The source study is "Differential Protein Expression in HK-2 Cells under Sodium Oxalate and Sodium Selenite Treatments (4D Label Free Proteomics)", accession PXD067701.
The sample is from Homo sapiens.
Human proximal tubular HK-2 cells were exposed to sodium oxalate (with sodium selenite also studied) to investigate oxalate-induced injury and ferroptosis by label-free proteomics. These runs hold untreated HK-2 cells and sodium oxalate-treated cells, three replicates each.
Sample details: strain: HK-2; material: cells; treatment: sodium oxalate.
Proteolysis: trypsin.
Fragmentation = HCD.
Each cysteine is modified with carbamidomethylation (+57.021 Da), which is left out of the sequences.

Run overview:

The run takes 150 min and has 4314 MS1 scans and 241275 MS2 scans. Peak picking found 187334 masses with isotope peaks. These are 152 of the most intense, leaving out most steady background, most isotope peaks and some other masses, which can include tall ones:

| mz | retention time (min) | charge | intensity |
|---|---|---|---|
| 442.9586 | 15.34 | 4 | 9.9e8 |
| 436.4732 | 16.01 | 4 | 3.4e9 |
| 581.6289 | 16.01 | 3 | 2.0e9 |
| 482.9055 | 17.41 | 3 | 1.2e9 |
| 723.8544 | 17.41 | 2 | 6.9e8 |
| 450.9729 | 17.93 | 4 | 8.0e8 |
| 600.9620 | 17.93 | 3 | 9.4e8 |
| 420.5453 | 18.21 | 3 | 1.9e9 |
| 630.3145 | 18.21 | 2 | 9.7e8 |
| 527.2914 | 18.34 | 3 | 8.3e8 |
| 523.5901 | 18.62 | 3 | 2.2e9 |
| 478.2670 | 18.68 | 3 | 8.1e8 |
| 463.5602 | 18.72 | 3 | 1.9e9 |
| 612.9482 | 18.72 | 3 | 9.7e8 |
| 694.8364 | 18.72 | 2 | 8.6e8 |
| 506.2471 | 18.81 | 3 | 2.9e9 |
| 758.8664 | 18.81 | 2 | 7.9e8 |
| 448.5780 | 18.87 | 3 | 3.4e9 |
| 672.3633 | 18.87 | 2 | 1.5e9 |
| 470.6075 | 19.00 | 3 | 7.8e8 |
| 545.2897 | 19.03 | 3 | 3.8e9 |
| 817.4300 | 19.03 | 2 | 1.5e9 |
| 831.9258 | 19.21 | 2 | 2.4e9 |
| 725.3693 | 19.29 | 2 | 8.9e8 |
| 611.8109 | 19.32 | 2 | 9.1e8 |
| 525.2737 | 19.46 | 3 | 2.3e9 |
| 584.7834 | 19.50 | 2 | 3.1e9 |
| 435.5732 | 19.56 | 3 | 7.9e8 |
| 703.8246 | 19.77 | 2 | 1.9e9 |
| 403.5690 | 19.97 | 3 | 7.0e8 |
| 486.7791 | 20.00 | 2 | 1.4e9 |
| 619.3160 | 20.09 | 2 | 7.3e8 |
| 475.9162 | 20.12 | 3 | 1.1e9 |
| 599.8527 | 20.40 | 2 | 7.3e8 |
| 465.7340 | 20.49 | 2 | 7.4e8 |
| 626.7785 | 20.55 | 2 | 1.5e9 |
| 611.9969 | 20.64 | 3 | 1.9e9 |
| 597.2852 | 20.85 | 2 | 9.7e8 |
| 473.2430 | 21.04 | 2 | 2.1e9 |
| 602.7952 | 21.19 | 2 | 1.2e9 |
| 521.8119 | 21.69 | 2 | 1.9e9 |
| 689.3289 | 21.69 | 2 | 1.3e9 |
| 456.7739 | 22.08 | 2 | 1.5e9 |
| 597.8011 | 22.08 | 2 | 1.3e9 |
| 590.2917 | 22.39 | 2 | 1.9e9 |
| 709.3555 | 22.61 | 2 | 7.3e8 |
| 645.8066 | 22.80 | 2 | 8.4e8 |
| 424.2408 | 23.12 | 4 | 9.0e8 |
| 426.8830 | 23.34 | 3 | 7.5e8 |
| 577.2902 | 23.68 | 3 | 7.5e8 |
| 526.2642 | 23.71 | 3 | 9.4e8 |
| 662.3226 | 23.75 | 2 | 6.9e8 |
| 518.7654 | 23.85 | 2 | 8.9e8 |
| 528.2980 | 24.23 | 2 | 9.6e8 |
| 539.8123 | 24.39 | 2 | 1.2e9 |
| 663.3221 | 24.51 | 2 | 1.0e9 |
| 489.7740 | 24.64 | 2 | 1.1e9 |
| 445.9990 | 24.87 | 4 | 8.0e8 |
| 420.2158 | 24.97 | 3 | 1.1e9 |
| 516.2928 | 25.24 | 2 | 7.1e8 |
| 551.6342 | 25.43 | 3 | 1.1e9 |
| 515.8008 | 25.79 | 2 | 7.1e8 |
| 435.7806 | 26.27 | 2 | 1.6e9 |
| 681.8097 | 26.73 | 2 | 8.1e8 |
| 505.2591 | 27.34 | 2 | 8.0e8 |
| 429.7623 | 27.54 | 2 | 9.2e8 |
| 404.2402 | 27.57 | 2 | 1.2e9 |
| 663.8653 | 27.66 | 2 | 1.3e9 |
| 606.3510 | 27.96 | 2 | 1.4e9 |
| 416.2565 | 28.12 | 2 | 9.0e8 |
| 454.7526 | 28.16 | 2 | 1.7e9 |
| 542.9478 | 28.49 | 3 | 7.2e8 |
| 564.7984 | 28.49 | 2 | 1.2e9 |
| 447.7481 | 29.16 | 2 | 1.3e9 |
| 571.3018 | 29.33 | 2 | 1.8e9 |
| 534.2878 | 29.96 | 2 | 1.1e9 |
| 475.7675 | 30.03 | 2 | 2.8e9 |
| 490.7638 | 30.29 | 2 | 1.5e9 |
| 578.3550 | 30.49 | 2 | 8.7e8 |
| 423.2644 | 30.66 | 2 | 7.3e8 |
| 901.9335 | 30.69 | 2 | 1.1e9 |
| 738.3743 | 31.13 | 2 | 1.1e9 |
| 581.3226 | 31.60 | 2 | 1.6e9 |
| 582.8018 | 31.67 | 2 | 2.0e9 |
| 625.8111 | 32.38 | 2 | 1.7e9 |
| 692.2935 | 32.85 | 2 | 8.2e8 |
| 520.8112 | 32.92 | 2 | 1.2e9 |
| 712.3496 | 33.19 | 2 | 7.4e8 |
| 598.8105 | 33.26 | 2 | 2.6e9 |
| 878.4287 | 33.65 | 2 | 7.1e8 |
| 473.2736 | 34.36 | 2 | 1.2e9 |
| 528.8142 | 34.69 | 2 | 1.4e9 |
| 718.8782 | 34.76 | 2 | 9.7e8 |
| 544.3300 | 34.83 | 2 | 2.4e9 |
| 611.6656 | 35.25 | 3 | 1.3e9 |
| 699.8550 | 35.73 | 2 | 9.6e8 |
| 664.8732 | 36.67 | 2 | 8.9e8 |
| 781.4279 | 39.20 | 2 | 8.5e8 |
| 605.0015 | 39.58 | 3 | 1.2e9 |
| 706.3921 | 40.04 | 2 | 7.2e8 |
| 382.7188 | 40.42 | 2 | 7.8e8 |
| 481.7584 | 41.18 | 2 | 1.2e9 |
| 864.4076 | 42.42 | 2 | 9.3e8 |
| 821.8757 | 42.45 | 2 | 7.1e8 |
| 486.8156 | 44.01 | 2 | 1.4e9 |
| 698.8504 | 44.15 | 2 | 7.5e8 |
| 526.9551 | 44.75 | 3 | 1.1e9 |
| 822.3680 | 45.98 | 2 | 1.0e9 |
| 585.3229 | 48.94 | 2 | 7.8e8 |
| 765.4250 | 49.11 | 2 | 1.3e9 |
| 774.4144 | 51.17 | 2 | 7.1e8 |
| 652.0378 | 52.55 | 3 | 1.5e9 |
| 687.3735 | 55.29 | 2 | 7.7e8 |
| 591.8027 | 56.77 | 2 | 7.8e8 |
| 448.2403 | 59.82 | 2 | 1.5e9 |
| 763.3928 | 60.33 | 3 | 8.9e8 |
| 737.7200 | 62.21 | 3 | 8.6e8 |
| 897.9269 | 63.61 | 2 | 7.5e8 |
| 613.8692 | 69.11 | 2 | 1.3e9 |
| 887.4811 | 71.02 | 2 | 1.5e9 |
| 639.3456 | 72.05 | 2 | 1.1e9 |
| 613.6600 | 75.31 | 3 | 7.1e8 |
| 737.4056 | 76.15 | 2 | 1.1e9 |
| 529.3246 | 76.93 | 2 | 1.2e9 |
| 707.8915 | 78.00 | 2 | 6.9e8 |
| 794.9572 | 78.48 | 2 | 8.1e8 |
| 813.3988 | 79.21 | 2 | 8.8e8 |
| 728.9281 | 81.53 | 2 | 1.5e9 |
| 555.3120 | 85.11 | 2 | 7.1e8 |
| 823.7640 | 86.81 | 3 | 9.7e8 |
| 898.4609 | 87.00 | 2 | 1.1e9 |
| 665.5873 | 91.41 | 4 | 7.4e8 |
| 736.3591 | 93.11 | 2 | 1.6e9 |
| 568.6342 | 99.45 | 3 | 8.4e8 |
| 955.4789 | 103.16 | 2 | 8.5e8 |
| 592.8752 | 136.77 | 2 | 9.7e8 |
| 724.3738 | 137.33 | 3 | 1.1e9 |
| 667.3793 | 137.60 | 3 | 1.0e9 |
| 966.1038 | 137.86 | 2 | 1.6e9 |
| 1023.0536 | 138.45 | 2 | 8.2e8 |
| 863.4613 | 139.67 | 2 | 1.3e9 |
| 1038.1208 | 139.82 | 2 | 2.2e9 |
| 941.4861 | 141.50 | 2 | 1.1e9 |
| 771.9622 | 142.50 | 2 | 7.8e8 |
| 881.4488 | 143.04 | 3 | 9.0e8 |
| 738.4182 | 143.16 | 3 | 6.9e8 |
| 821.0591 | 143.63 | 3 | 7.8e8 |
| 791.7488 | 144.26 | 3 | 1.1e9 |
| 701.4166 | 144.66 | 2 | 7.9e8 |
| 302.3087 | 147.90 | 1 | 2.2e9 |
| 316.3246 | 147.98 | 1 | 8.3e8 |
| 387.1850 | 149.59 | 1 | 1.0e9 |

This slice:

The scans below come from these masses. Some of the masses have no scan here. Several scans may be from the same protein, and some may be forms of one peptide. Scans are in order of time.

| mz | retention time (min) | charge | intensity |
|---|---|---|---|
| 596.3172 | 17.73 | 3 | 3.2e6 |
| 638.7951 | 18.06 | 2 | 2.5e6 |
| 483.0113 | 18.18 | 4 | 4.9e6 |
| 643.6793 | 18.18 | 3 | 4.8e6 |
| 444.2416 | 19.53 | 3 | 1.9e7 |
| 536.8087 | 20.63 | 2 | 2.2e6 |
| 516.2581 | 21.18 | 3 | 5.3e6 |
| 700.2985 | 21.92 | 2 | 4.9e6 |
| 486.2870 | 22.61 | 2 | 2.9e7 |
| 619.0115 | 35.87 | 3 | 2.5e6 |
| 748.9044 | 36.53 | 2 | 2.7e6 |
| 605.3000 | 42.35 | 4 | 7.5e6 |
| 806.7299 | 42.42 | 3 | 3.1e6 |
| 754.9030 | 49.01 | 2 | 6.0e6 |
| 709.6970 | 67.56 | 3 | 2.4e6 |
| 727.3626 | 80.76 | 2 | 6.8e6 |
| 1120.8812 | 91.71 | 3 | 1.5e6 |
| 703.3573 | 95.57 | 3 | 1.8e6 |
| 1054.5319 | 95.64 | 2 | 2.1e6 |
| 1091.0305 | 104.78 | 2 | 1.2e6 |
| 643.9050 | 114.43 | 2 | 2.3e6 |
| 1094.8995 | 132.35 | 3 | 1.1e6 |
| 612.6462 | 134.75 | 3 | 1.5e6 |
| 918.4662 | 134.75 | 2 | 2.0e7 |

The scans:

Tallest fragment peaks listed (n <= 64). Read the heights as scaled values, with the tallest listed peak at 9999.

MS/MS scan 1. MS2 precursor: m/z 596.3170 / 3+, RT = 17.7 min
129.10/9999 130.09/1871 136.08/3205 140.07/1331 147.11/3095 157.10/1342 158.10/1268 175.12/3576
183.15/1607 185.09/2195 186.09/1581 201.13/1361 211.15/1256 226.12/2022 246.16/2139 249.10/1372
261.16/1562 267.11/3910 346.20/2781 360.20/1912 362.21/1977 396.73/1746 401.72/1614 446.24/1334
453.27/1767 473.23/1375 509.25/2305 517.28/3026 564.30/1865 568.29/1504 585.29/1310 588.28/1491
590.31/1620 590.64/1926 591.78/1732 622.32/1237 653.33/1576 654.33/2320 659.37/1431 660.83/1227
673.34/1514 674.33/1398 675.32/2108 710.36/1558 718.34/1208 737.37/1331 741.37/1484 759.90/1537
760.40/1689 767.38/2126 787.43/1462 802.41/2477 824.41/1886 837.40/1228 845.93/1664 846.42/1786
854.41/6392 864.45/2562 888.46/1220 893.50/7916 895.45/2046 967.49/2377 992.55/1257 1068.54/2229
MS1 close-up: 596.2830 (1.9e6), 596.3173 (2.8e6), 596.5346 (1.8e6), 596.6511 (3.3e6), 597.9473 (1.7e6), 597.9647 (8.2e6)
Peptide: HENKPLTLSNYQTNK
Estimated confidence: almost certain
Protein: Cystatin-B (CSTB, P04080)
Matched peaks:
m/z 129.10: y1-H2O
m/z 130.09: y1-NH3
m/z 136.08: imm. Y
m/z 147.11: y1
m/z 249.10: b2-H2O
m/z 261.16: y2
m/z 267.11: b2
m/z 360.20: b6++
m/z 362.21: y3
m/z 401.72: b7-H2O++
m/z 473.23: y4-NH3
m/z 509.25: b4
m/z 588.28: b5-H2O
m/z 590.31: precursor-H2O+++
m/z 590.64: precursor-NH3+++
m/z 653.33: y5
m/z 767.38: y6
m/z 854.41: y7
m/z 967.49: y8
m/z 1068.54: y9

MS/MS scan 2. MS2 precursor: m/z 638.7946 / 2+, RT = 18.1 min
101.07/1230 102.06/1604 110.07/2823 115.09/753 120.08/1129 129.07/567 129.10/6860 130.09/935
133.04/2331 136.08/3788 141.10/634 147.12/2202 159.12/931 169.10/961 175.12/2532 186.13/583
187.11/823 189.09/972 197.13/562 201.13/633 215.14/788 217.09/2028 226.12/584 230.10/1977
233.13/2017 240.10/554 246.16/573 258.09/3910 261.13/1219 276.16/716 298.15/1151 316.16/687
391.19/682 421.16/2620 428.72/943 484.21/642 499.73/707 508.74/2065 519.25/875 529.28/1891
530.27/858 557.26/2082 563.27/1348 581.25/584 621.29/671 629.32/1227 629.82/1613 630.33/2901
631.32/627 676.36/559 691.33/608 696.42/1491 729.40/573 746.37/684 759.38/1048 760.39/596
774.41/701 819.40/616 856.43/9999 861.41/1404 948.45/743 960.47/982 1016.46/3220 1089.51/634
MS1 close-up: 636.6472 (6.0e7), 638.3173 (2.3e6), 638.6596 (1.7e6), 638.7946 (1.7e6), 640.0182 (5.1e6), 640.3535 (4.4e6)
Peptide: YPCPETPQER
Estimated confidence: almost certain
Protein: V-type proton ATPase 116 kDa subunit a 1 (ATP6V0A1, Q93050)
Matched peaks:
m/z 101.07: imm. Q
m/z 102.06: imm. E
m/z 133.04: imm. C(cam)
m/z 136.08: imm. Y
m/z 175.12: y1
m/z 233.13: a2
m/z 261.13: b2
m/z 421.16: b3
m/z 428.72: y7++
m/z 499.73: y8-H2O++
m/z 508.74: y8++
m/z 529.28: y4
m/z 557.26: y9++
m/z 630.33: y5
m/z 759.38: y6
m/z 856.43: y7
m/z 1016.46: y8

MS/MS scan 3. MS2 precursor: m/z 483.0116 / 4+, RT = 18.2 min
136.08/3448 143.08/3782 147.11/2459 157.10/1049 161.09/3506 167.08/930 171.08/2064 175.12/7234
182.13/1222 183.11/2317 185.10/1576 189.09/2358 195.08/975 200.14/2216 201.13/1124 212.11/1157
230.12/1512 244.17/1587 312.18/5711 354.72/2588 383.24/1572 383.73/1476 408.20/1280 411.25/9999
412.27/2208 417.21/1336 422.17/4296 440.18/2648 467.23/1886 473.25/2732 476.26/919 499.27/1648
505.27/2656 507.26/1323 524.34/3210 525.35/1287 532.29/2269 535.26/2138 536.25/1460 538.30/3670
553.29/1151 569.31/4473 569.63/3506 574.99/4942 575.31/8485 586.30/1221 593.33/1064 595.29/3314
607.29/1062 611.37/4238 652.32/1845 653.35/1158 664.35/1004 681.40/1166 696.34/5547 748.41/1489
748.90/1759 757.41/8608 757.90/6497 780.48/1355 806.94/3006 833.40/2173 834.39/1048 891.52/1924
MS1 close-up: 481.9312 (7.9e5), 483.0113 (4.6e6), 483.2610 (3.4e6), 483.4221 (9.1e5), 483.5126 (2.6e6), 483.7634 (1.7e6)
Peptide: STQVSVRPLQHTQYER
Estimated confidence: almost certain
Protein: Dolichyl-diphosphooligosaccharide--protein glycosyltransferase 48 kDa subunit (DDOST, P39656)
Matched peaks:
m/z 136.08: imm. Y
m/z 161.09: a2
m/z 171.08: b2-H2O
m/z 175.12: y1
m/z 189.09: b2
m/z 408.20: y6-H2O++
m/z 417.21: y6++
m/z 467.23: y3
m/z 476.26: y11+++
m/z 505.27: y12+++
m/z 538.30: y13+++
m/z 586.30: y9++
m/z 595.29: y4
m/z 664.35: y10++
m/z 696.34: y5
m/z 748.41: y12-H2O++
m/z 748.90: y12-NH3++
m/z 757.41: y12++
m/z 806.94: y13++
m/z 833.40: y6

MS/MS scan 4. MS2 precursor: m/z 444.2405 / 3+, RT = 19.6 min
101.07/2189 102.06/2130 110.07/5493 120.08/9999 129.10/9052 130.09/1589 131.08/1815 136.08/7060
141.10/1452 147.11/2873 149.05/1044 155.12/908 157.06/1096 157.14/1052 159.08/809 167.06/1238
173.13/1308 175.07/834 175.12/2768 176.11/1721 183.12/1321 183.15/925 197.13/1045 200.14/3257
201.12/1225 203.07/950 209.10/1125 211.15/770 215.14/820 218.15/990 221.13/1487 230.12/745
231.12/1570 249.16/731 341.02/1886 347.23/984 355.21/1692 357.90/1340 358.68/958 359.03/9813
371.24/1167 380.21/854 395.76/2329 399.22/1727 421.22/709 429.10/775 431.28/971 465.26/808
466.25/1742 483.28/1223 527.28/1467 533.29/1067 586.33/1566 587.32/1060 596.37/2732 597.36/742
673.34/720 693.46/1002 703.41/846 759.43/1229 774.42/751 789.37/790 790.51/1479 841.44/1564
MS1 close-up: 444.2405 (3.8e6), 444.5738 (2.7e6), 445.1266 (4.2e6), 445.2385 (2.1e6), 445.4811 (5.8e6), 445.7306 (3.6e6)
Peptide: FTQLSNLQSHR
Estimated confidence: about even
Protein: Zinc finger protein 384 (ZNF384, Q8TF68), if the peptide is right
Matched peaks:
m/z 101.07: imm. Q
m/z 110.07: imm. H
m/z 120.08: imm. F
m/z 175.12: y1
m/z 221.13: a2
m/z 231.12: b2-H2O
m/z 399.22: y3
m/z 421.22: y7++
m/z 527.28: y4
m/z 533.29: y9-NH3++
m/z 673.34: b6-H2O
m/z 841.44: y7

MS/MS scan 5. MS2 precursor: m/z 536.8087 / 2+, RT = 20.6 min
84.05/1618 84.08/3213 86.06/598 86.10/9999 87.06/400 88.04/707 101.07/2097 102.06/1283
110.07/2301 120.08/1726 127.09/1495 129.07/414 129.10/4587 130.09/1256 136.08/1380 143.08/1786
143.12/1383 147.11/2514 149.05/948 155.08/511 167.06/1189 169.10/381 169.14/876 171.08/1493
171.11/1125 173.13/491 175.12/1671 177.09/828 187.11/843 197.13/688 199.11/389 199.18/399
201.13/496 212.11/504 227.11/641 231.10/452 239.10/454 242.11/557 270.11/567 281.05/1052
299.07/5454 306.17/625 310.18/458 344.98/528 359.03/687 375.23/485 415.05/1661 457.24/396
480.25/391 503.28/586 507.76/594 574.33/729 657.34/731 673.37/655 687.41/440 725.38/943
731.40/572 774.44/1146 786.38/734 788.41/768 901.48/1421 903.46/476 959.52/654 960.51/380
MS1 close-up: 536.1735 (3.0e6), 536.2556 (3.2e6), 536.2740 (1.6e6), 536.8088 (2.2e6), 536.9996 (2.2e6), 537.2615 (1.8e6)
Peptide: LGQSLAQEVK
Estimated confidence: highly likely
Protein: Alanine--tRNA ligase, mitochondrial (AARS2, Q5JTZ9)
Matched peaks:
m/z 84.05: imm. E-H2O
m/z 84.08: imm. K-NH3
m/z 86.10: imm. L/I
m/z 101.07: imm. Q
m/z 102.06: imm. E
m/z 129.10: y1-H2O
m/z 130.09: y1-NH3
m/z 143.12: a2
m/z 147.11: y1
m/z 171.11: b2
m/z 375.23: y3
m/z 503.28: y4
m/z 574.33: y5
m/z 687.41: y6
m/z 774.44: y7
m/z 959.52: y9

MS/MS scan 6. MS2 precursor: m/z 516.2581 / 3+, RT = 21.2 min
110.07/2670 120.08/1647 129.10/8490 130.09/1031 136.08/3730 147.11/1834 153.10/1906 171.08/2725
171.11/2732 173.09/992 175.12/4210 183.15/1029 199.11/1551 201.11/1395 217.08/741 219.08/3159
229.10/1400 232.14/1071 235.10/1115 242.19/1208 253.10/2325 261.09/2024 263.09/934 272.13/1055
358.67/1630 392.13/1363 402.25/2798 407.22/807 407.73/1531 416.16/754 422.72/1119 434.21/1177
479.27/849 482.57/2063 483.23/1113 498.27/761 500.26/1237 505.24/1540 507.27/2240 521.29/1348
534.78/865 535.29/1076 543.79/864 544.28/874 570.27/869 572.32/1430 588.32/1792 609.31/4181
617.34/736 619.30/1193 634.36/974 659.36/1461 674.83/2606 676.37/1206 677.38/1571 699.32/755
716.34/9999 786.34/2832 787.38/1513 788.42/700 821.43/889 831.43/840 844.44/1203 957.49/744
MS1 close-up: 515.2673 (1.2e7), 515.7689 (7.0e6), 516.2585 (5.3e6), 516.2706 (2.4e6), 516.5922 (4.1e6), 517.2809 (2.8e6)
Peptide: TPMMELKPNAGSDR
Estimated confidence: almost certain
Protein: Ran-specific GTPase-activating protein (RANBP1, P43487)
Matched peaks:
m/z 171.11: a2
m/z 175.12: y1
m/z 199.11: b2
m/z 358.67: y7++
m/z 392.13: int. MME
m/z 422.72: y8++
m/z 434.21: y4
m/z 479.27: y9++
m/z 482.57: y13+++
m/z 505.24: y5
m/z 534.78: y10-H2O++
m/z 543.79: y10++
m/z 544.28: y10++ 13C
m/z 609.31: y11++
m/z 674.83: y12++
m/z 699.32: y7-NH3
m/z 716.34: y7
m/z 831.43: b7
m/z 844.44: y8

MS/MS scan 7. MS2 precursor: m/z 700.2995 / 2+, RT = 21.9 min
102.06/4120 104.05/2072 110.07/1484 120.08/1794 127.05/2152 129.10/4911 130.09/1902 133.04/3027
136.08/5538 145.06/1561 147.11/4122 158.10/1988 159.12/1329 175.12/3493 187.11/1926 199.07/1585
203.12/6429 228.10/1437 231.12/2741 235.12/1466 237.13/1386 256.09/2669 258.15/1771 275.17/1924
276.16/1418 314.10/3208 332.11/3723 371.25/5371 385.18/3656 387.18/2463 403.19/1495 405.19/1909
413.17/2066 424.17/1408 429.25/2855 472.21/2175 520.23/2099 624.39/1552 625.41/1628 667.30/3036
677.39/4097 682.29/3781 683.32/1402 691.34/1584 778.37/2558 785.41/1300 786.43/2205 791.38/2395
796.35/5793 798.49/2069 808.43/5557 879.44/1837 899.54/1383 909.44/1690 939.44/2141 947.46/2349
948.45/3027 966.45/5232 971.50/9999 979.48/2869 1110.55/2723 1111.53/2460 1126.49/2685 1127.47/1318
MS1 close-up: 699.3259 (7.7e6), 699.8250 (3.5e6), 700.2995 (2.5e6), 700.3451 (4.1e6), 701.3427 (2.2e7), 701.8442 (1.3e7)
Peptide: GSECGIEFDEEK
Estimated confidence: almost certain
Protein: Dolichyl-diphosphooligosaccharide--protein glycosyltransferase 48 kDa subunit (DDOST, P39656)
Matched peaks:
m/z 102.06: imm. E
m/z 120.08: imm. F
m/z 127.05: b2-H2O
m/z 129.10: y1-H2O
m/z 130.09: y1-NH3
m/z 133.04: imm. C(cam)
m/z 145.06: b2
m/z 147.11: y1
m/z 258.15: y2-H2O
m/z 276.16: y2
m/z 520.23: y4
m/z 667.30: y5
m/z 796.35: y6
m/z 909.44: y7
m/z 948.45: y8-H2O
m/z 966.45: y8
m/z 1126.49: y9

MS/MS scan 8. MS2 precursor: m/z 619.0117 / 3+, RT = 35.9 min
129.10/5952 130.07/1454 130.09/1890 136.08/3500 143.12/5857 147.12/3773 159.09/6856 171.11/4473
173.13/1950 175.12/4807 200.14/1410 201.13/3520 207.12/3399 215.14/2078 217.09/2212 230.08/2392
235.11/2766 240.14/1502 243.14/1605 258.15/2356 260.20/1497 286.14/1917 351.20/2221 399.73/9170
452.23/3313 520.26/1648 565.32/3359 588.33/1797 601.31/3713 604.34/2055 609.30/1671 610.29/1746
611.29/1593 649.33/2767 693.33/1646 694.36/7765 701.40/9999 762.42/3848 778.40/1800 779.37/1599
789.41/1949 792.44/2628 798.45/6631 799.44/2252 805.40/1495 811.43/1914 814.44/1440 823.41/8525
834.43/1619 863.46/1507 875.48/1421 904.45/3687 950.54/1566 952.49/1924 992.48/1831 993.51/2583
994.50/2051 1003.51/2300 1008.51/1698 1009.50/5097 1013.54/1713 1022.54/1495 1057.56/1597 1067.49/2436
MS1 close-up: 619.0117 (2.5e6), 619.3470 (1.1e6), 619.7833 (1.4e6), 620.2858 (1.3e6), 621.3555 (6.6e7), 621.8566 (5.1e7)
Peptide: GLSLVDKENTPPALSGTR
Estimated confidence: highly likely
Protein: Ribonucleoside-diphosphate reductase subunit M2 (RRM2, P31350)
Matched peaks:
m/z 143.12: a2
m/z 171.11: b2
m/z 175.12: y1
m/z 240.14: b3-H2O
m/z 258.15: b3
m/z 351.20: y7++
m/z 399.73: y8++
m/z 604.34: y6
m/z 701.40: y7
m/z 798.45: y8
m/z 799.44: y15++
m/z 1013.54: y10
m/z 1057.56: b10

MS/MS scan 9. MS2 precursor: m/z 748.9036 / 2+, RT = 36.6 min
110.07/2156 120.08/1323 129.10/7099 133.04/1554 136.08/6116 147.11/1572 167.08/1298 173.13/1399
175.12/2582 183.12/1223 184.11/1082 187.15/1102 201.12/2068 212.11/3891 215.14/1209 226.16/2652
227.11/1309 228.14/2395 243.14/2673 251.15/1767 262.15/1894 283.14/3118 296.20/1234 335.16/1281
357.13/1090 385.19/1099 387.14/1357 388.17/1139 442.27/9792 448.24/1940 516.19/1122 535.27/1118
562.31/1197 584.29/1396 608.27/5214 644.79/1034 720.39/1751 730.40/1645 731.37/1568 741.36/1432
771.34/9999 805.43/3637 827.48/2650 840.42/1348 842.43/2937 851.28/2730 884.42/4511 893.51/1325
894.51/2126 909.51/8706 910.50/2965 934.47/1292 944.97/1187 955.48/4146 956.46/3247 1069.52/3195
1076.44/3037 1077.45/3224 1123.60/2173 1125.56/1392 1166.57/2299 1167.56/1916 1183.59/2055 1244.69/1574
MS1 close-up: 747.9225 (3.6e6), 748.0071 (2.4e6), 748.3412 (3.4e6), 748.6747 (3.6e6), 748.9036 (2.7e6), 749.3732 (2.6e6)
Peptide: VTLNCPELQPPTK
Estimated confidence: almost certain
Protein: Gremlin-1 (GREM1, O60565)
Matched peaks:
m/z 129.10: y1-H2O
m/z 133.04: imm. C(cam)
m/z 147.11: y1
m/z 173.13: a2
m/z 183.12: b2-H2O
m/z 201.12: b2
m/z 296.20: b3-H2O
m/z 442.27: y4
m/z 535.27: y9++
m/z 909.51: y8
m/z 1069.52: y9
m/z 1166.57: y10-NH3
m/z 1183.59: y10

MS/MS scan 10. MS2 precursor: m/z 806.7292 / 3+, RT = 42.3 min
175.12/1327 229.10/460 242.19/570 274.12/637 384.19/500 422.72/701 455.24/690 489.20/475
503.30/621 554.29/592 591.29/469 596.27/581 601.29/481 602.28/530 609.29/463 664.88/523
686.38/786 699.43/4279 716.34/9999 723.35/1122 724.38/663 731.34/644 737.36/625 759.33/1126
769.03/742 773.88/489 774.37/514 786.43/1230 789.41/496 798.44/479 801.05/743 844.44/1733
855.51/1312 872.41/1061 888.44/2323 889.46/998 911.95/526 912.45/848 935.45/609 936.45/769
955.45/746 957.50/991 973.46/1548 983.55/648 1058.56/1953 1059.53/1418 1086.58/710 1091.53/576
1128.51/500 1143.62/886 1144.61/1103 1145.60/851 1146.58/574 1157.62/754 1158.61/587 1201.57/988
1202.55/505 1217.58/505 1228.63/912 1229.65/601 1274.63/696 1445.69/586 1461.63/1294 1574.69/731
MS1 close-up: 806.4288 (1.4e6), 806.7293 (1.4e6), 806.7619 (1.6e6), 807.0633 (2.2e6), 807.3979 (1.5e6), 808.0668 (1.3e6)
Compared with scan 6, the neutral mass is about 871.41 Da heavier. The peaks in common include that scan's y1, y7, y8 and y8++.
Peptide: ICANHYITPMMELKPNAGSDR
Estimated confidence: almost certain
Protein: Ran-specific GTPase-activating protein (RANBP1, P43487)
Matched peaks:
m/z 175.12: y1
m/z 229.10: int. PM
m/z 242.19: int. LK
m/z 274.12: b2
m/z 422.72: y8++
m/z 596.27: b5
m/z 601.29: b10++
m/z 609.29: y11++
m/z 716.34: y7
m/z 723.35: y13++
m/z 731.34: a6
m/z 759.33: b6
m/z 769.03: y20+++
m/z 773.88: y14++
m/z 801.05: precursor-NH3+++
m/z 844.44: y8
m/z 872.41: b7
m/z 911.95: y16++
m/z 912.45: y16++ 13C
m/z 955.45: b8-H2O
m/z 957.50: y9
m/z 973.46: b8
m/z 1086.58: y10
m/z 1201.57: b10
m/z 1217.58: y11
m/z 1445.69: y13
m/z 1461.63: b12
m/z 1574.69: b13

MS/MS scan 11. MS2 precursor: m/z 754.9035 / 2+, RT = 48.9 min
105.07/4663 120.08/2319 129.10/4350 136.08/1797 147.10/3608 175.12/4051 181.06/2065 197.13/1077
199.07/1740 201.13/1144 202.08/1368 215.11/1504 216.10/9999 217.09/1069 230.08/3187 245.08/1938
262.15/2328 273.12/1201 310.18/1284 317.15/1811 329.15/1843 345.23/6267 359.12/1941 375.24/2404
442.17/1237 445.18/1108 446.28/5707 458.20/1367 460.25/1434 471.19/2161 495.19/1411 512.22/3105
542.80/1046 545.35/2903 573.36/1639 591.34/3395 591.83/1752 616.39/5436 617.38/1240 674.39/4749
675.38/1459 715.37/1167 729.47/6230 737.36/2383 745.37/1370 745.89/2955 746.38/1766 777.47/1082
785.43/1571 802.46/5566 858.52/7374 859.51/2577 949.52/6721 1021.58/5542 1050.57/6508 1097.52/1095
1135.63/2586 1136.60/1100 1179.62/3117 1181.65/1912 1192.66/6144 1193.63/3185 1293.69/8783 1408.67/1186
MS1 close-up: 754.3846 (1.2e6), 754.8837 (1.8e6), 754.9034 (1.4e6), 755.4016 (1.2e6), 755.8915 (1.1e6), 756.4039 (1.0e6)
Peptide: SQTGNYELAVALSR
Estimated confidence: almost certain
Protein: Dolichyl-diphosphooligosaccharide--protein glycosyltransferase 48 kDa subunit (DDOST, P39656)
Matched peaks:
m/z 136.08: imm. Y
m/z 175.12: y1
m/z 199.07: b2-NH3
m/z 216.10: b2
m/z 262.15: y2
m/z 273.12: int. TGN
m/z 317.15: b3
m/z 375.24: y3
m/z 446.28: y4
m/z 471.19: b5-NH3
m/z 545.35: y5
m/z 616.39: y6
m/z 729.47: y7
m/z 745.89: precursor-H2O++
m/z 746.38: precursor-NH3++
m/z 858.52: y8
m/z 1021.58: y9
m/z 1135.63: y10
m/z 1192.66: y11
m/z 1293.69: y12

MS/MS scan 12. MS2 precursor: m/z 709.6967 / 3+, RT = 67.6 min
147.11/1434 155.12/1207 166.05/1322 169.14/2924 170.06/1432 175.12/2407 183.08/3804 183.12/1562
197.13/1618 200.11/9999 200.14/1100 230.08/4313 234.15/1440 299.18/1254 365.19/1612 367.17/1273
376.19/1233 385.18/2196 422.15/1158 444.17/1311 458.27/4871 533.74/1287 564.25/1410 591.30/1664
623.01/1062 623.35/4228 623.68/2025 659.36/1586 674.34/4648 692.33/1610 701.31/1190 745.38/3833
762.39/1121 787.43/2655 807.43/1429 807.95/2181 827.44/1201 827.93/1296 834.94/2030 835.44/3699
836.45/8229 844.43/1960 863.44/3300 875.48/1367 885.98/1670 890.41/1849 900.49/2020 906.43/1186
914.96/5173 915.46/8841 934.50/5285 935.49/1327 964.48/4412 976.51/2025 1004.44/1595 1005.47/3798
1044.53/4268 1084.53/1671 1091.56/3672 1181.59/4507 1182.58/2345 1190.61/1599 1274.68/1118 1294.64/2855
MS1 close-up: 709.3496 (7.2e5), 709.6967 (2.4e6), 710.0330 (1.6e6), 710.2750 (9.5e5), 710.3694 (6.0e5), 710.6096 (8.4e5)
Peptide: AQVCGGFILHEAVAPECLR
Estimated confidence: almost certain
Protein: Alanine--tRNA ligase, mitochondrial (AARS2, Q5JTZ9)
Matched peaks:
m/z 175.12: y1
m/z 183.08: b2-NH3
m/z 200.11: b2
m/z 299.18: b3
m/z 422.15: int. CGGF
m/z 591.30: y10++
m/z 674.34: y5
m/z 745.38: y6
m/z 834.94: y15++
m/z 835.44: y15++ 13C
m/z 844.43: y7
m/z 906.43: y16-NH3++
m/z 914.96: y16++
m/z 915.46: y8
m/z 964.48: y17++
m/z 1044.53: y9
m/z 1181.59: y10
m/z 1294.64: y11

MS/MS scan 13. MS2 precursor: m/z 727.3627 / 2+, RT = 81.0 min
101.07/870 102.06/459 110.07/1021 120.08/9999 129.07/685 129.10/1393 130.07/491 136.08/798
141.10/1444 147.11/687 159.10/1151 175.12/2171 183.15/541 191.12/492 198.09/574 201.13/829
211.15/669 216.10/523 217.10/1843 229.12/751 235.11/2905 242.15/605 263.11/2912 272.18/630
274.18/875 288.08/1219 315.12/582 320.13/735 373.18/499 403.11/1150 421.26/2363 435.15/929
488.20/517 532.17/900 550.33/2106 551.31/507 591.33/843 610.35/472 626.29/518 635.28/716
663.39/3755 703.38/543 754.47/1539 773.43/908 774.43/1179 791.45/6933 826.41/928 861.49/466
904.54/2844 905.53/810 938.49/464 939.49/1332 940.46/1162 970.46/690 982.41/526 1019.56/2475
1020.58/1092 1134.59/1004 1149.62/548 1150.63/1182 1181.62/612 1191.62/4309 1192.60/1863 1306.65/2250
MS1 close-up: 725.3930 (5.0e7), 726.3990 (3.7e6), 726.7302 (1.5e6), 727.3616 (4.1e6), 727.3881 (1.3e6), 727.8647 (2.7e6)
Peptide: FDGDDIQLEFVR
Estimated confidence: almost certain
Protein: Dolichyl-diphosphooligosaccharide--protein glycosyltransferase 48 kDa subunit (DDOST, P39656)
Matched peaks:
m/z 101.07: imm. Q
m/z 102.06: imm. E
m/z 120.08: imm. F
m/z 175.12: y1
m/z 201.13: int. DI-CO
m/z 229.12: int. DI
m/z 235.11: a2
m/z 242.15: int. IQ
m/z 263.11: b2
m/z 274.18: y2
m/z 320.13: b3
m/z 421.26: y3
m/z 435.15: b4
m/z 532.17: b5-H2O
m/z 663.39: y5
m/z 773.43: y6-H2O
m/z 774.43: y6-NH3
m/z 791.45: y6
m/z 904.54: y7
m/z 1019.56: y8
m/z 1134.59: y9
m/z 1191.62: y10
m/z 1306.65: y11

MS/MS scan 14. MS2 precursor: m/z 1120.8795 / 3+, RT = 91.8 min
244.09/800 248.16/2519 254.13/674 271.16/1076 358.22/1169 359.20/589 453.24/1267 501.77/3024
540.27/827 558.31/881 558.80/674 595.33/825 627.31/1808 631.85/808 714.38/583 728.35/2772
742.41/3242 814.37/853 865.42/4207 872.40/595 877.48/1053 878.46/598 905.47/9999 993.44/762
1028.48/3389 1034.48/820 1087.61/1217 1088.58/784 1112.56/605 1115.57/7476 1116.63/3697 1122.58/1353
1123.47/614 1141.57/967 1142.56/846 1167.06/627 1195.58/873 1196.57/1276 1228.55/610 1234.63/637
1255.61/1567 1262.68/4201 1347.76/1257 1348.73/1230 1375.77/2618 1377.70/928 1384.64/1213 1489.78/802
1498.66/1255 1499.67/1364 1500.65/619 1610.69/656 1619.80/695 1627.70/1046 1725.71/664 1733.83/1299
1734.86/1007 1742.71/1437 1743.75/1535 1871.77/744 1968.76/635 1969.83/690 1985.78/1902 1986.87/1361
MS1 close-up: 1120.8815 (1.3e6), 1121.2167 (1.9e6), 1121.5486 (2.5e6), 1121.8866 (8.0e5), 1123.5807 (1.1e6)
Peptide: GLMPGLTFSNELISRDEGLHCDFACLMFK picked at isotope +2
Estimated confidence: about even
Alternatives: GLMPGLTFSN[+0.9840]ELISRDEGLHCDFACLMFK picked at isotope +1 - less likely
The 1 Da shift has two readings: isotope or deamidation.
Protein: Ribonucleoside-diphosphate reductase subunit M2 (RRM2, P31350), if the peptide is right
Matched peaks (first sequence):
m/z 814.37: y13++
m/z 993.44: y16++
m/z 1498.66: y12
m/z 1499.67: y12 13C
m/z 1610.69: y13-NH3
m/z 1627.70: y13
m/z 1725.71: y14-NH3
m/z 1742.71: y14

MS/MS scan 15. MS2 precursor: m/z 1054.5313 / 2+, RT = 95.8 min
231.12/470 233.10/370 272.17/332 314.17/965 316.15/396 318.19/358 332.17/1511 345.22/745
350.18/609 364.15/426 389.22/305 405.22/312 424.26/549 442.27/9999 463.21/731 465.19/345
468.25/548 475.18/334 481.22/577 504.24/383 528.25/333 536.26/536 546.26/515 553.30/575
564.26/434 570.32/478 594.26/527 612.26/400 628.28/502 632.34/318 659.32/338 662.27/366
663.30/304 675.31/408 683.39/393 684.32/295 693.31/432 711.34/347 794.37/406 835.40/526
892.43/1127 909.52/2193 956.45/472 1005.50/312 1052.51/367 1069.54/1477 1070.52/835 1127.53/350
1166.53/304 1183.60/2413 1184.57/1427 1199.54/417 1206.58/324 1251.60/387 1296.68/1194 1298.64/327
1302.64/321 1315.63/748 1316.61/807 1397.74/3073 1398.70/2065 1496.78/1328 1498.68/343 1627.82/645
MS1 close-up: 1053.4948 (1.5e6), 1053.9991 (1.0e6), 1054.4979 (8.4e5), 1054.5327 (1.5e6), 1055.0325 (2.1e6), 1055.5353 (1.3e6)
Against scan 9, this peptide measures about 611.26 Da heavier. Recurring here: that scan's y4, y8, y9 and y10.
Peptide: FTTMMVTLNCPELQPPTK
Estimated confidence: almost certain
Protein: Gremlin-1 (GREM1, O60565)
Matched peaks:
m/z 231.12: b2-H2O
m/z 233.10: int. TM
m/z 332.17: b3-H2O
m/z 345.22: y3
m/z 350.18: b3
m/z 424.26: y4-H2O
m/z 442.27: y4
m/z 463.21: b4-H2O
m/z 468.25: int. PELQ
m/z 481.22: b4
m/z 553.30: y5-NH3
m/z 570.32: y5
m/z 594.26: b5-H2O
m/z 612.26: b5
m/z 693.31: b6-H2O
m/z 711.34: b6
m/z 794.37: b7-H2O
m/z 909.52: y8
m/z 1052.51: y9-NH3
m/z 1069.54: y9
m/z 1183.60: y10
m/z 1199.54: b10
m/z 1296.68: y11
m/z 1397.74: y12
m/z 1496.78: y13
m/z 1627.82: y14

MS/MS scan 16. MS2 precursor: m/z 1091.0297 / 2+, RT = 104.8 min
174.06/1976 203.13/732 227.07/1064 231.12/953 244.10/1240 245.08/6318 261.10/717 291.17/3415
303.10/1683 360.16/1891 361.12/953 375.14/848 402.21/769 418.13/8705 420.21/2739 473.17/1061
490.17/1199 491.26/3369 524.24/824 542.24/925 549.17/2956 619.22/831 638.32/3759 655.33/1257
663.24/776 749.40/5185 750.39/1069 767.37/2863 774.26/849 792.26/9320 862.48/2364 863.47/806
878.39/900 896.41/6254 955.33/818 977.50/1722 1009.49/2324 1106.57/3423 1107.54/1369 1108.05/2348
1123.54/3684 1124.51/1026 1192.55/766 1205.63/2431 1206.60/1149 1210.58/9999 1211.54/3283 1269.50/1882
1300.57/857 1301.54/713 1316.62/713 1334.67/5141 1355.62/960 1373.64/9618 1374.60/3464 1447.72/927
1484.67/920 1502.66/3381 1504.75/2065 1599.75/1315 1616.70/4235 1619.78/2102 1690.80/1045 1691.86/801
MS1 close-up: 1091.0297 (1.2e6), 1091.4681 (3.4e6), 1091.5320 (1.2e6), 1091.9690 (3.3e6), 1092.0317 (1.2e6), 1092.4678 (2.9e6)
Peptide: VMEMADGIEVEDLPQFTTR
Estimated confidence: almost certain
Protein: CDKN2AIP N-terminal-like protein (CDKN2AIPNL, Q96HQ2)
Matched peaks:
m/z 203.13: a2
m/z 231.12: b2
m/z 360.16: b3
m/z 749.40: y6
m/z 862.48: y7
m/z 977.50: y8
m/z 1106.57: y9
m/z 1205.63: y10
m/z 1301.54: b12-H2O
m/z 1334.67: y11
m/z 1447.72: y12
m/z 1504.75: y13
m/z 1619.78: y14
m/z 1690.80: y15

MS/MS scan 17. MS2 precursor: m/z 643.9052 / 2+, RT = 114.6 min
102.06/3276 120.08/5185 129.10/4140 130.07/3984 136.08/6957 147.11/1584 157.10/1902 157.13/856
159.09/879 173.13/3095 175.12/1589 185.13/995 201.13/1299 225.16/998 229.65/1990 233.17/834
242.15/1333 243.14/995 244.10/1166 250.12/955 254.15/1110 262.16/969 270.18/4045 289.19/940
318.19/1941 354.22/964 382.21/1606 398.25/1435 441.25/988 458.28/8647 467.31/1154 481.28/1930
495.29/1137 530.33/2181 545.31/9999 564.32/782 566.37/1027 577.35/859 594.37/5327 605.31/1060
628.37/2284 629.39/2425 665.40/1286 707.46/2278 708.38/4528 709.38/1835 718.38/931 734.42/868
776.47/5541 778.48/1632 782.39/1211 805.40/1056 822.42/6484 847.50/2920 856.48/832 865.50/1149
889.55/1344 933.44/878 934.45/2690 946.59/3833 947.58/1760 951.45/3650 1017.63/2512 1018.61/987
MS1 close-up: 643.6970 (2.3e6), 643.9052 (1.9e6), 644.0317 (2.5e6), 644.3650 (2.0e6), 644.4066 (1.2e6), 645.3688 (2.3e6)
Peptide: VGLGFAIAAAVVAK
Estimated confidence: about even
Protein: 2-hydroxyacyl-CoA lyase 1 (HACL1, Q9UJ83), if the peptide is right
Matched peaks:
m/z 120.08: imm. F
m/z 129.10: a2
m/z 147.11: y1
m/z 157.10: b2
m/z 201.13: y2-NH3
m/z 242.15: int. AAV
m/z 270.18: b3
m/z 318.19: int. LGF
m/z 545.31: b6
m/z 594.37: y13++
m/z 629.39: y7
m/z 1017.63: y11

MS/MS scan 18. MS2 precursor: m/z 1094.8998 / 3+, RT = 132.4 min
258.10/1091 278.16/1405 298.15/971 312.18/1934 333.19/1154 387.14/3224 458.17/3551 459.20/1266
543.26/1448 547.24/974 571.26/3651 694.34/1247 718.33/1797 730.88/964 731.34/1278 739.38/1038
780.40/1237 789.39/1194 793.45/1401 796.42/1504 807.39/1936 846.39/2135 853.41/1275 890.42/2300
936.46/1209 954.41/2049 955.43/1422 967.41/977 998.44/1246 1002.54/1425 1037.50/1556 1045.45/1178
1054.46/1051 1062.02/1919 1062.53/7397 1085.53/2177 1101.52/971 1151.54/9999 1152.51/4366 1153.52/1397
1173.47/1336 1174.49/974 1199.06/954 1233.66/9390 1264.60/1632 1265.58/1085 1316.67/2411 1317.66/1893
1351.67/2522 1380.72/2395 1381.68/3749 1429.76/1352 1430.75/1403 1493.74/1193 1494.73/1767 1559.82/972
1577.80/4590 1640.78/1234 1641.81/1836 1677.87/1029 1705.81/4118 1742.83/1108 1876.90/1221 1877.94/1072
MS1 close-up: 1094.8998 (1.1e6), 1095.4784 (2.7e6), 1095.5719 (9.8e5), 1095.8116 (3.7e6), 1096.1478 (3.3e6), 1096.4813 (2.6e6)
Peptide: GCGLAPPHYPTLLTVPASVSLPSGISMDTESK
Estimated confidence: about even
Protein: Zinc finger protein 384 (ZNF384, Q8TF68), if the peptide is right
Matched peaks:
m/z 459.20: b5
m/z 730.88: b14-H2O++
m/z 780.40: b15-H2O++
m/z 853.41: y17++
m/z 967.41: y9
m/z 1054.46: y10
m/z 1151.54: b11
m/z 1264.60: b12
m/z 1559.82: b15-H2O
m/z 1577.80: b15
m/z 1641.81: precursor++
m/z 1705.81: y17

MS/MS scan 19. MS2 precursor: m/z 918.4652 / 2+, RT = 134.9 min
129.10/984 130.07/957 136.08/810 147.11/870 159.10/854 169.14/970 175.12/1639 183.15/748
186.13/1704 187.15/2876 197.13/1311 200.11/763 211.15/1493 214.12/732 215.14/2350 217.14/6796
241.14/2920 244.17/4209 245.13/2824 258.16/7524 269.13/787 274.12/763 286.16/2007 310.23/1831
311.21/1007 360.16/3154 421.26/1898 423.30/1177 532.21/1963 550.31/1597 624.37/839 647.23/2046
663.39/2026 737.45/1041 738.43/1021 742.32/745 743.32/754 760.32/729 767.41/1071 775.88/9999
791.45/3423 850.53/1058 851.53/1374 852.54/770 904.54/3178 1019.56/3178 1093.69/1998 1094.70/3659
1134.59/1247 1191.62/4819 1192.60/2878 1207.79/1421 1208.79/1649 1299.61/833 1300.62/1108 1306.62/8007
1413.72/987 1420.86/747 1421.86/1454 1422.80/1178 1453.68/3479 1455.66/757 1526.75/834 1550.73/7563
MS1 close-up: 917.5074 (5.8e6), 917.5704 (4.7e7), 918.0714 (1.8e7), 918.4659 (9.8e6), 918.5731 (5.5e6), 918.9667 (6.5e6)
Relative to scan 13, the neutral mass is about 382.20 Da heavier. The peaks in common include scan 13's y1, y3, y5, y6, y7, y8, y9 and y10.
Peptide: WVPFDGDDIQLEFVR
Estimated confidence: almost certain
Protein: Dolichyl-diphosphooligosaccharide--protein glycosyltransferase 48 kDa subunit (DDOST, P39656)
Matched peaks:
m/z 159.10: imm. W
m/z 169.14: int. VP-CO
m/z 175.12: y1
m/z 197.13: int. VP
m/z 258.16: a2
m/z 286.16: b2
m/z 360.16: int. PFD
m/z 421.26: y3
m/z 550.31: y4
m/z 647.23: int. PFDGDD
m/z 663.39: y5
m/z 775.88: y13++
m/z 791.45: y6
m/z 904.54: y7
m/z 1019.56: y8
m/z 1134.59: y9
m/z 1191.62: y10

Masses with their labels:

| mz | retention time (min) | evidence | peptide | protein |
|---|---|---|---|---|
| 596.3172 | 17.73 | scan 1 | HENKPLTLSNYQTNK | CSTB |
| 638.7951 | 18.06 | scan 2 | YPCPETPQER | ATP6V0A1 |
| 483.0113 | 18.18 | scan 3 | STQVSVRPLQHTQYER | DDOST |
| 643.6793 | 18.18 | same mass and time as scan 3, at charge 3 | STQVSVRPLQHTQYER | DDOST |
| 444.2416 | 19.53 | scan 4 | FTQLSNLQSHR (uncertain) | ZNF384, if the peptide is right |
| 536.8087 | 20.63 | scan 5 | LGQSLAQEVK | AARS2 |
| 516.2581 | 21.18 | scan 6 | TPMMELKPNAGSDR | RANBP1 |
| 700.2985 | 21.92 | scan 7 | GSECGIEFDEEK | DDOST |
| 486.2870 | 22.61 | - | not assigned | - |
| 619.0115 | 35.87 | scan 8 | GLSLVDKENTPPALSGTR | RRM2 |
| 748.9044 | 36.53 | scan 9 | VTLNCPELQPPTK | GREM1 |
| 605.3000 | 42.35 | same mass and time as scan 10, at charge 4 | ICANHYITPMMELKPNAGSDR | RANBP1 |
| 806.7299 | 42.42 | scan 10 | ICANHYITPMMELKPNAGSDR | RANBP1 |
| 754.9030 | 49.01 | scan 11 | SQTGNYELAVALSR | DDOST |
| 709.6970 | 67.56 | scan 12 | AQVCGGFILHEAVAPECLR | AARS2 |
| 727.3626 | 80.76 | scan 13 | FDGDDIQLEFVR | DDOST |
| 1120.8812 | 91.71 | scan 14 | GLMPGLTFSNELISRDEGLHCDFACLMFK picked at isotope +2 (only a guess) | RRM2, if the peptide is right |
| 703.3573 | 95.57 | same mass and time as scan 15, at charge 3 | FTTMMVTLNCPELQPPTK | GREM1 |
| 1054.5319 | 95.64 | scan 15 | FTTMMVTLNCPELQPPTK | GREM1 |
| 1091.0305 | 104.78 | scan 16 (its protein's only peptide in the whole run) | VMEMADGIEVEDLPQFTTR | CDKN2AIPNL (rests on one peptide) |
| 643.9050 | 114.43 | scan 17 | VGLGFAIAAAVVAK (only a guess) | HACL1, if the peptide is right |
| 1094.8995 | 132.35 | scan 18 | GCGLAPPHYPTLLTVPASVSLPSGISMDTESK (uncertain) | ZNF384, if the peptide is right |
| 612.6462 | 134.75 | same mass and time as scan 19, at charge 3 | WVPFDGDDIQLEFVR | DDOST |
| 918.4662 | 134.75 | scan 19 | WVPFDGDDIQLEFVR | DDOST |

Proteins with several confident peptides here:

- Scans 3, 7, 11, 13 and 19: 5 peptides of Dolichyl-diphosphooligosaccharide--protein glycosyltransferase 48 kDa subunit (DDOST, P39656). These scans cover residues 142-153, 284-297, 345-359 and 405-420 of its 456 residues.
- Scans 5 and 12: 2 peptides of Alanine--tRNA ligase, mitochondrial (AARS2, Q5JTZ9). These scans cover residues 593-611 and 792-801 of its 985 residues.
- Scans 6 and 10: 2 peptides of Ran-specific GTPase-activating protein (RANBP1, P43487). These scans cover residues 98-118 of its 201 residues.
- Scans 9 and 15: 2 peptides of Gremlin-1 (GREM1, O60565). These scans cover residues 149-166 of its 184 residues.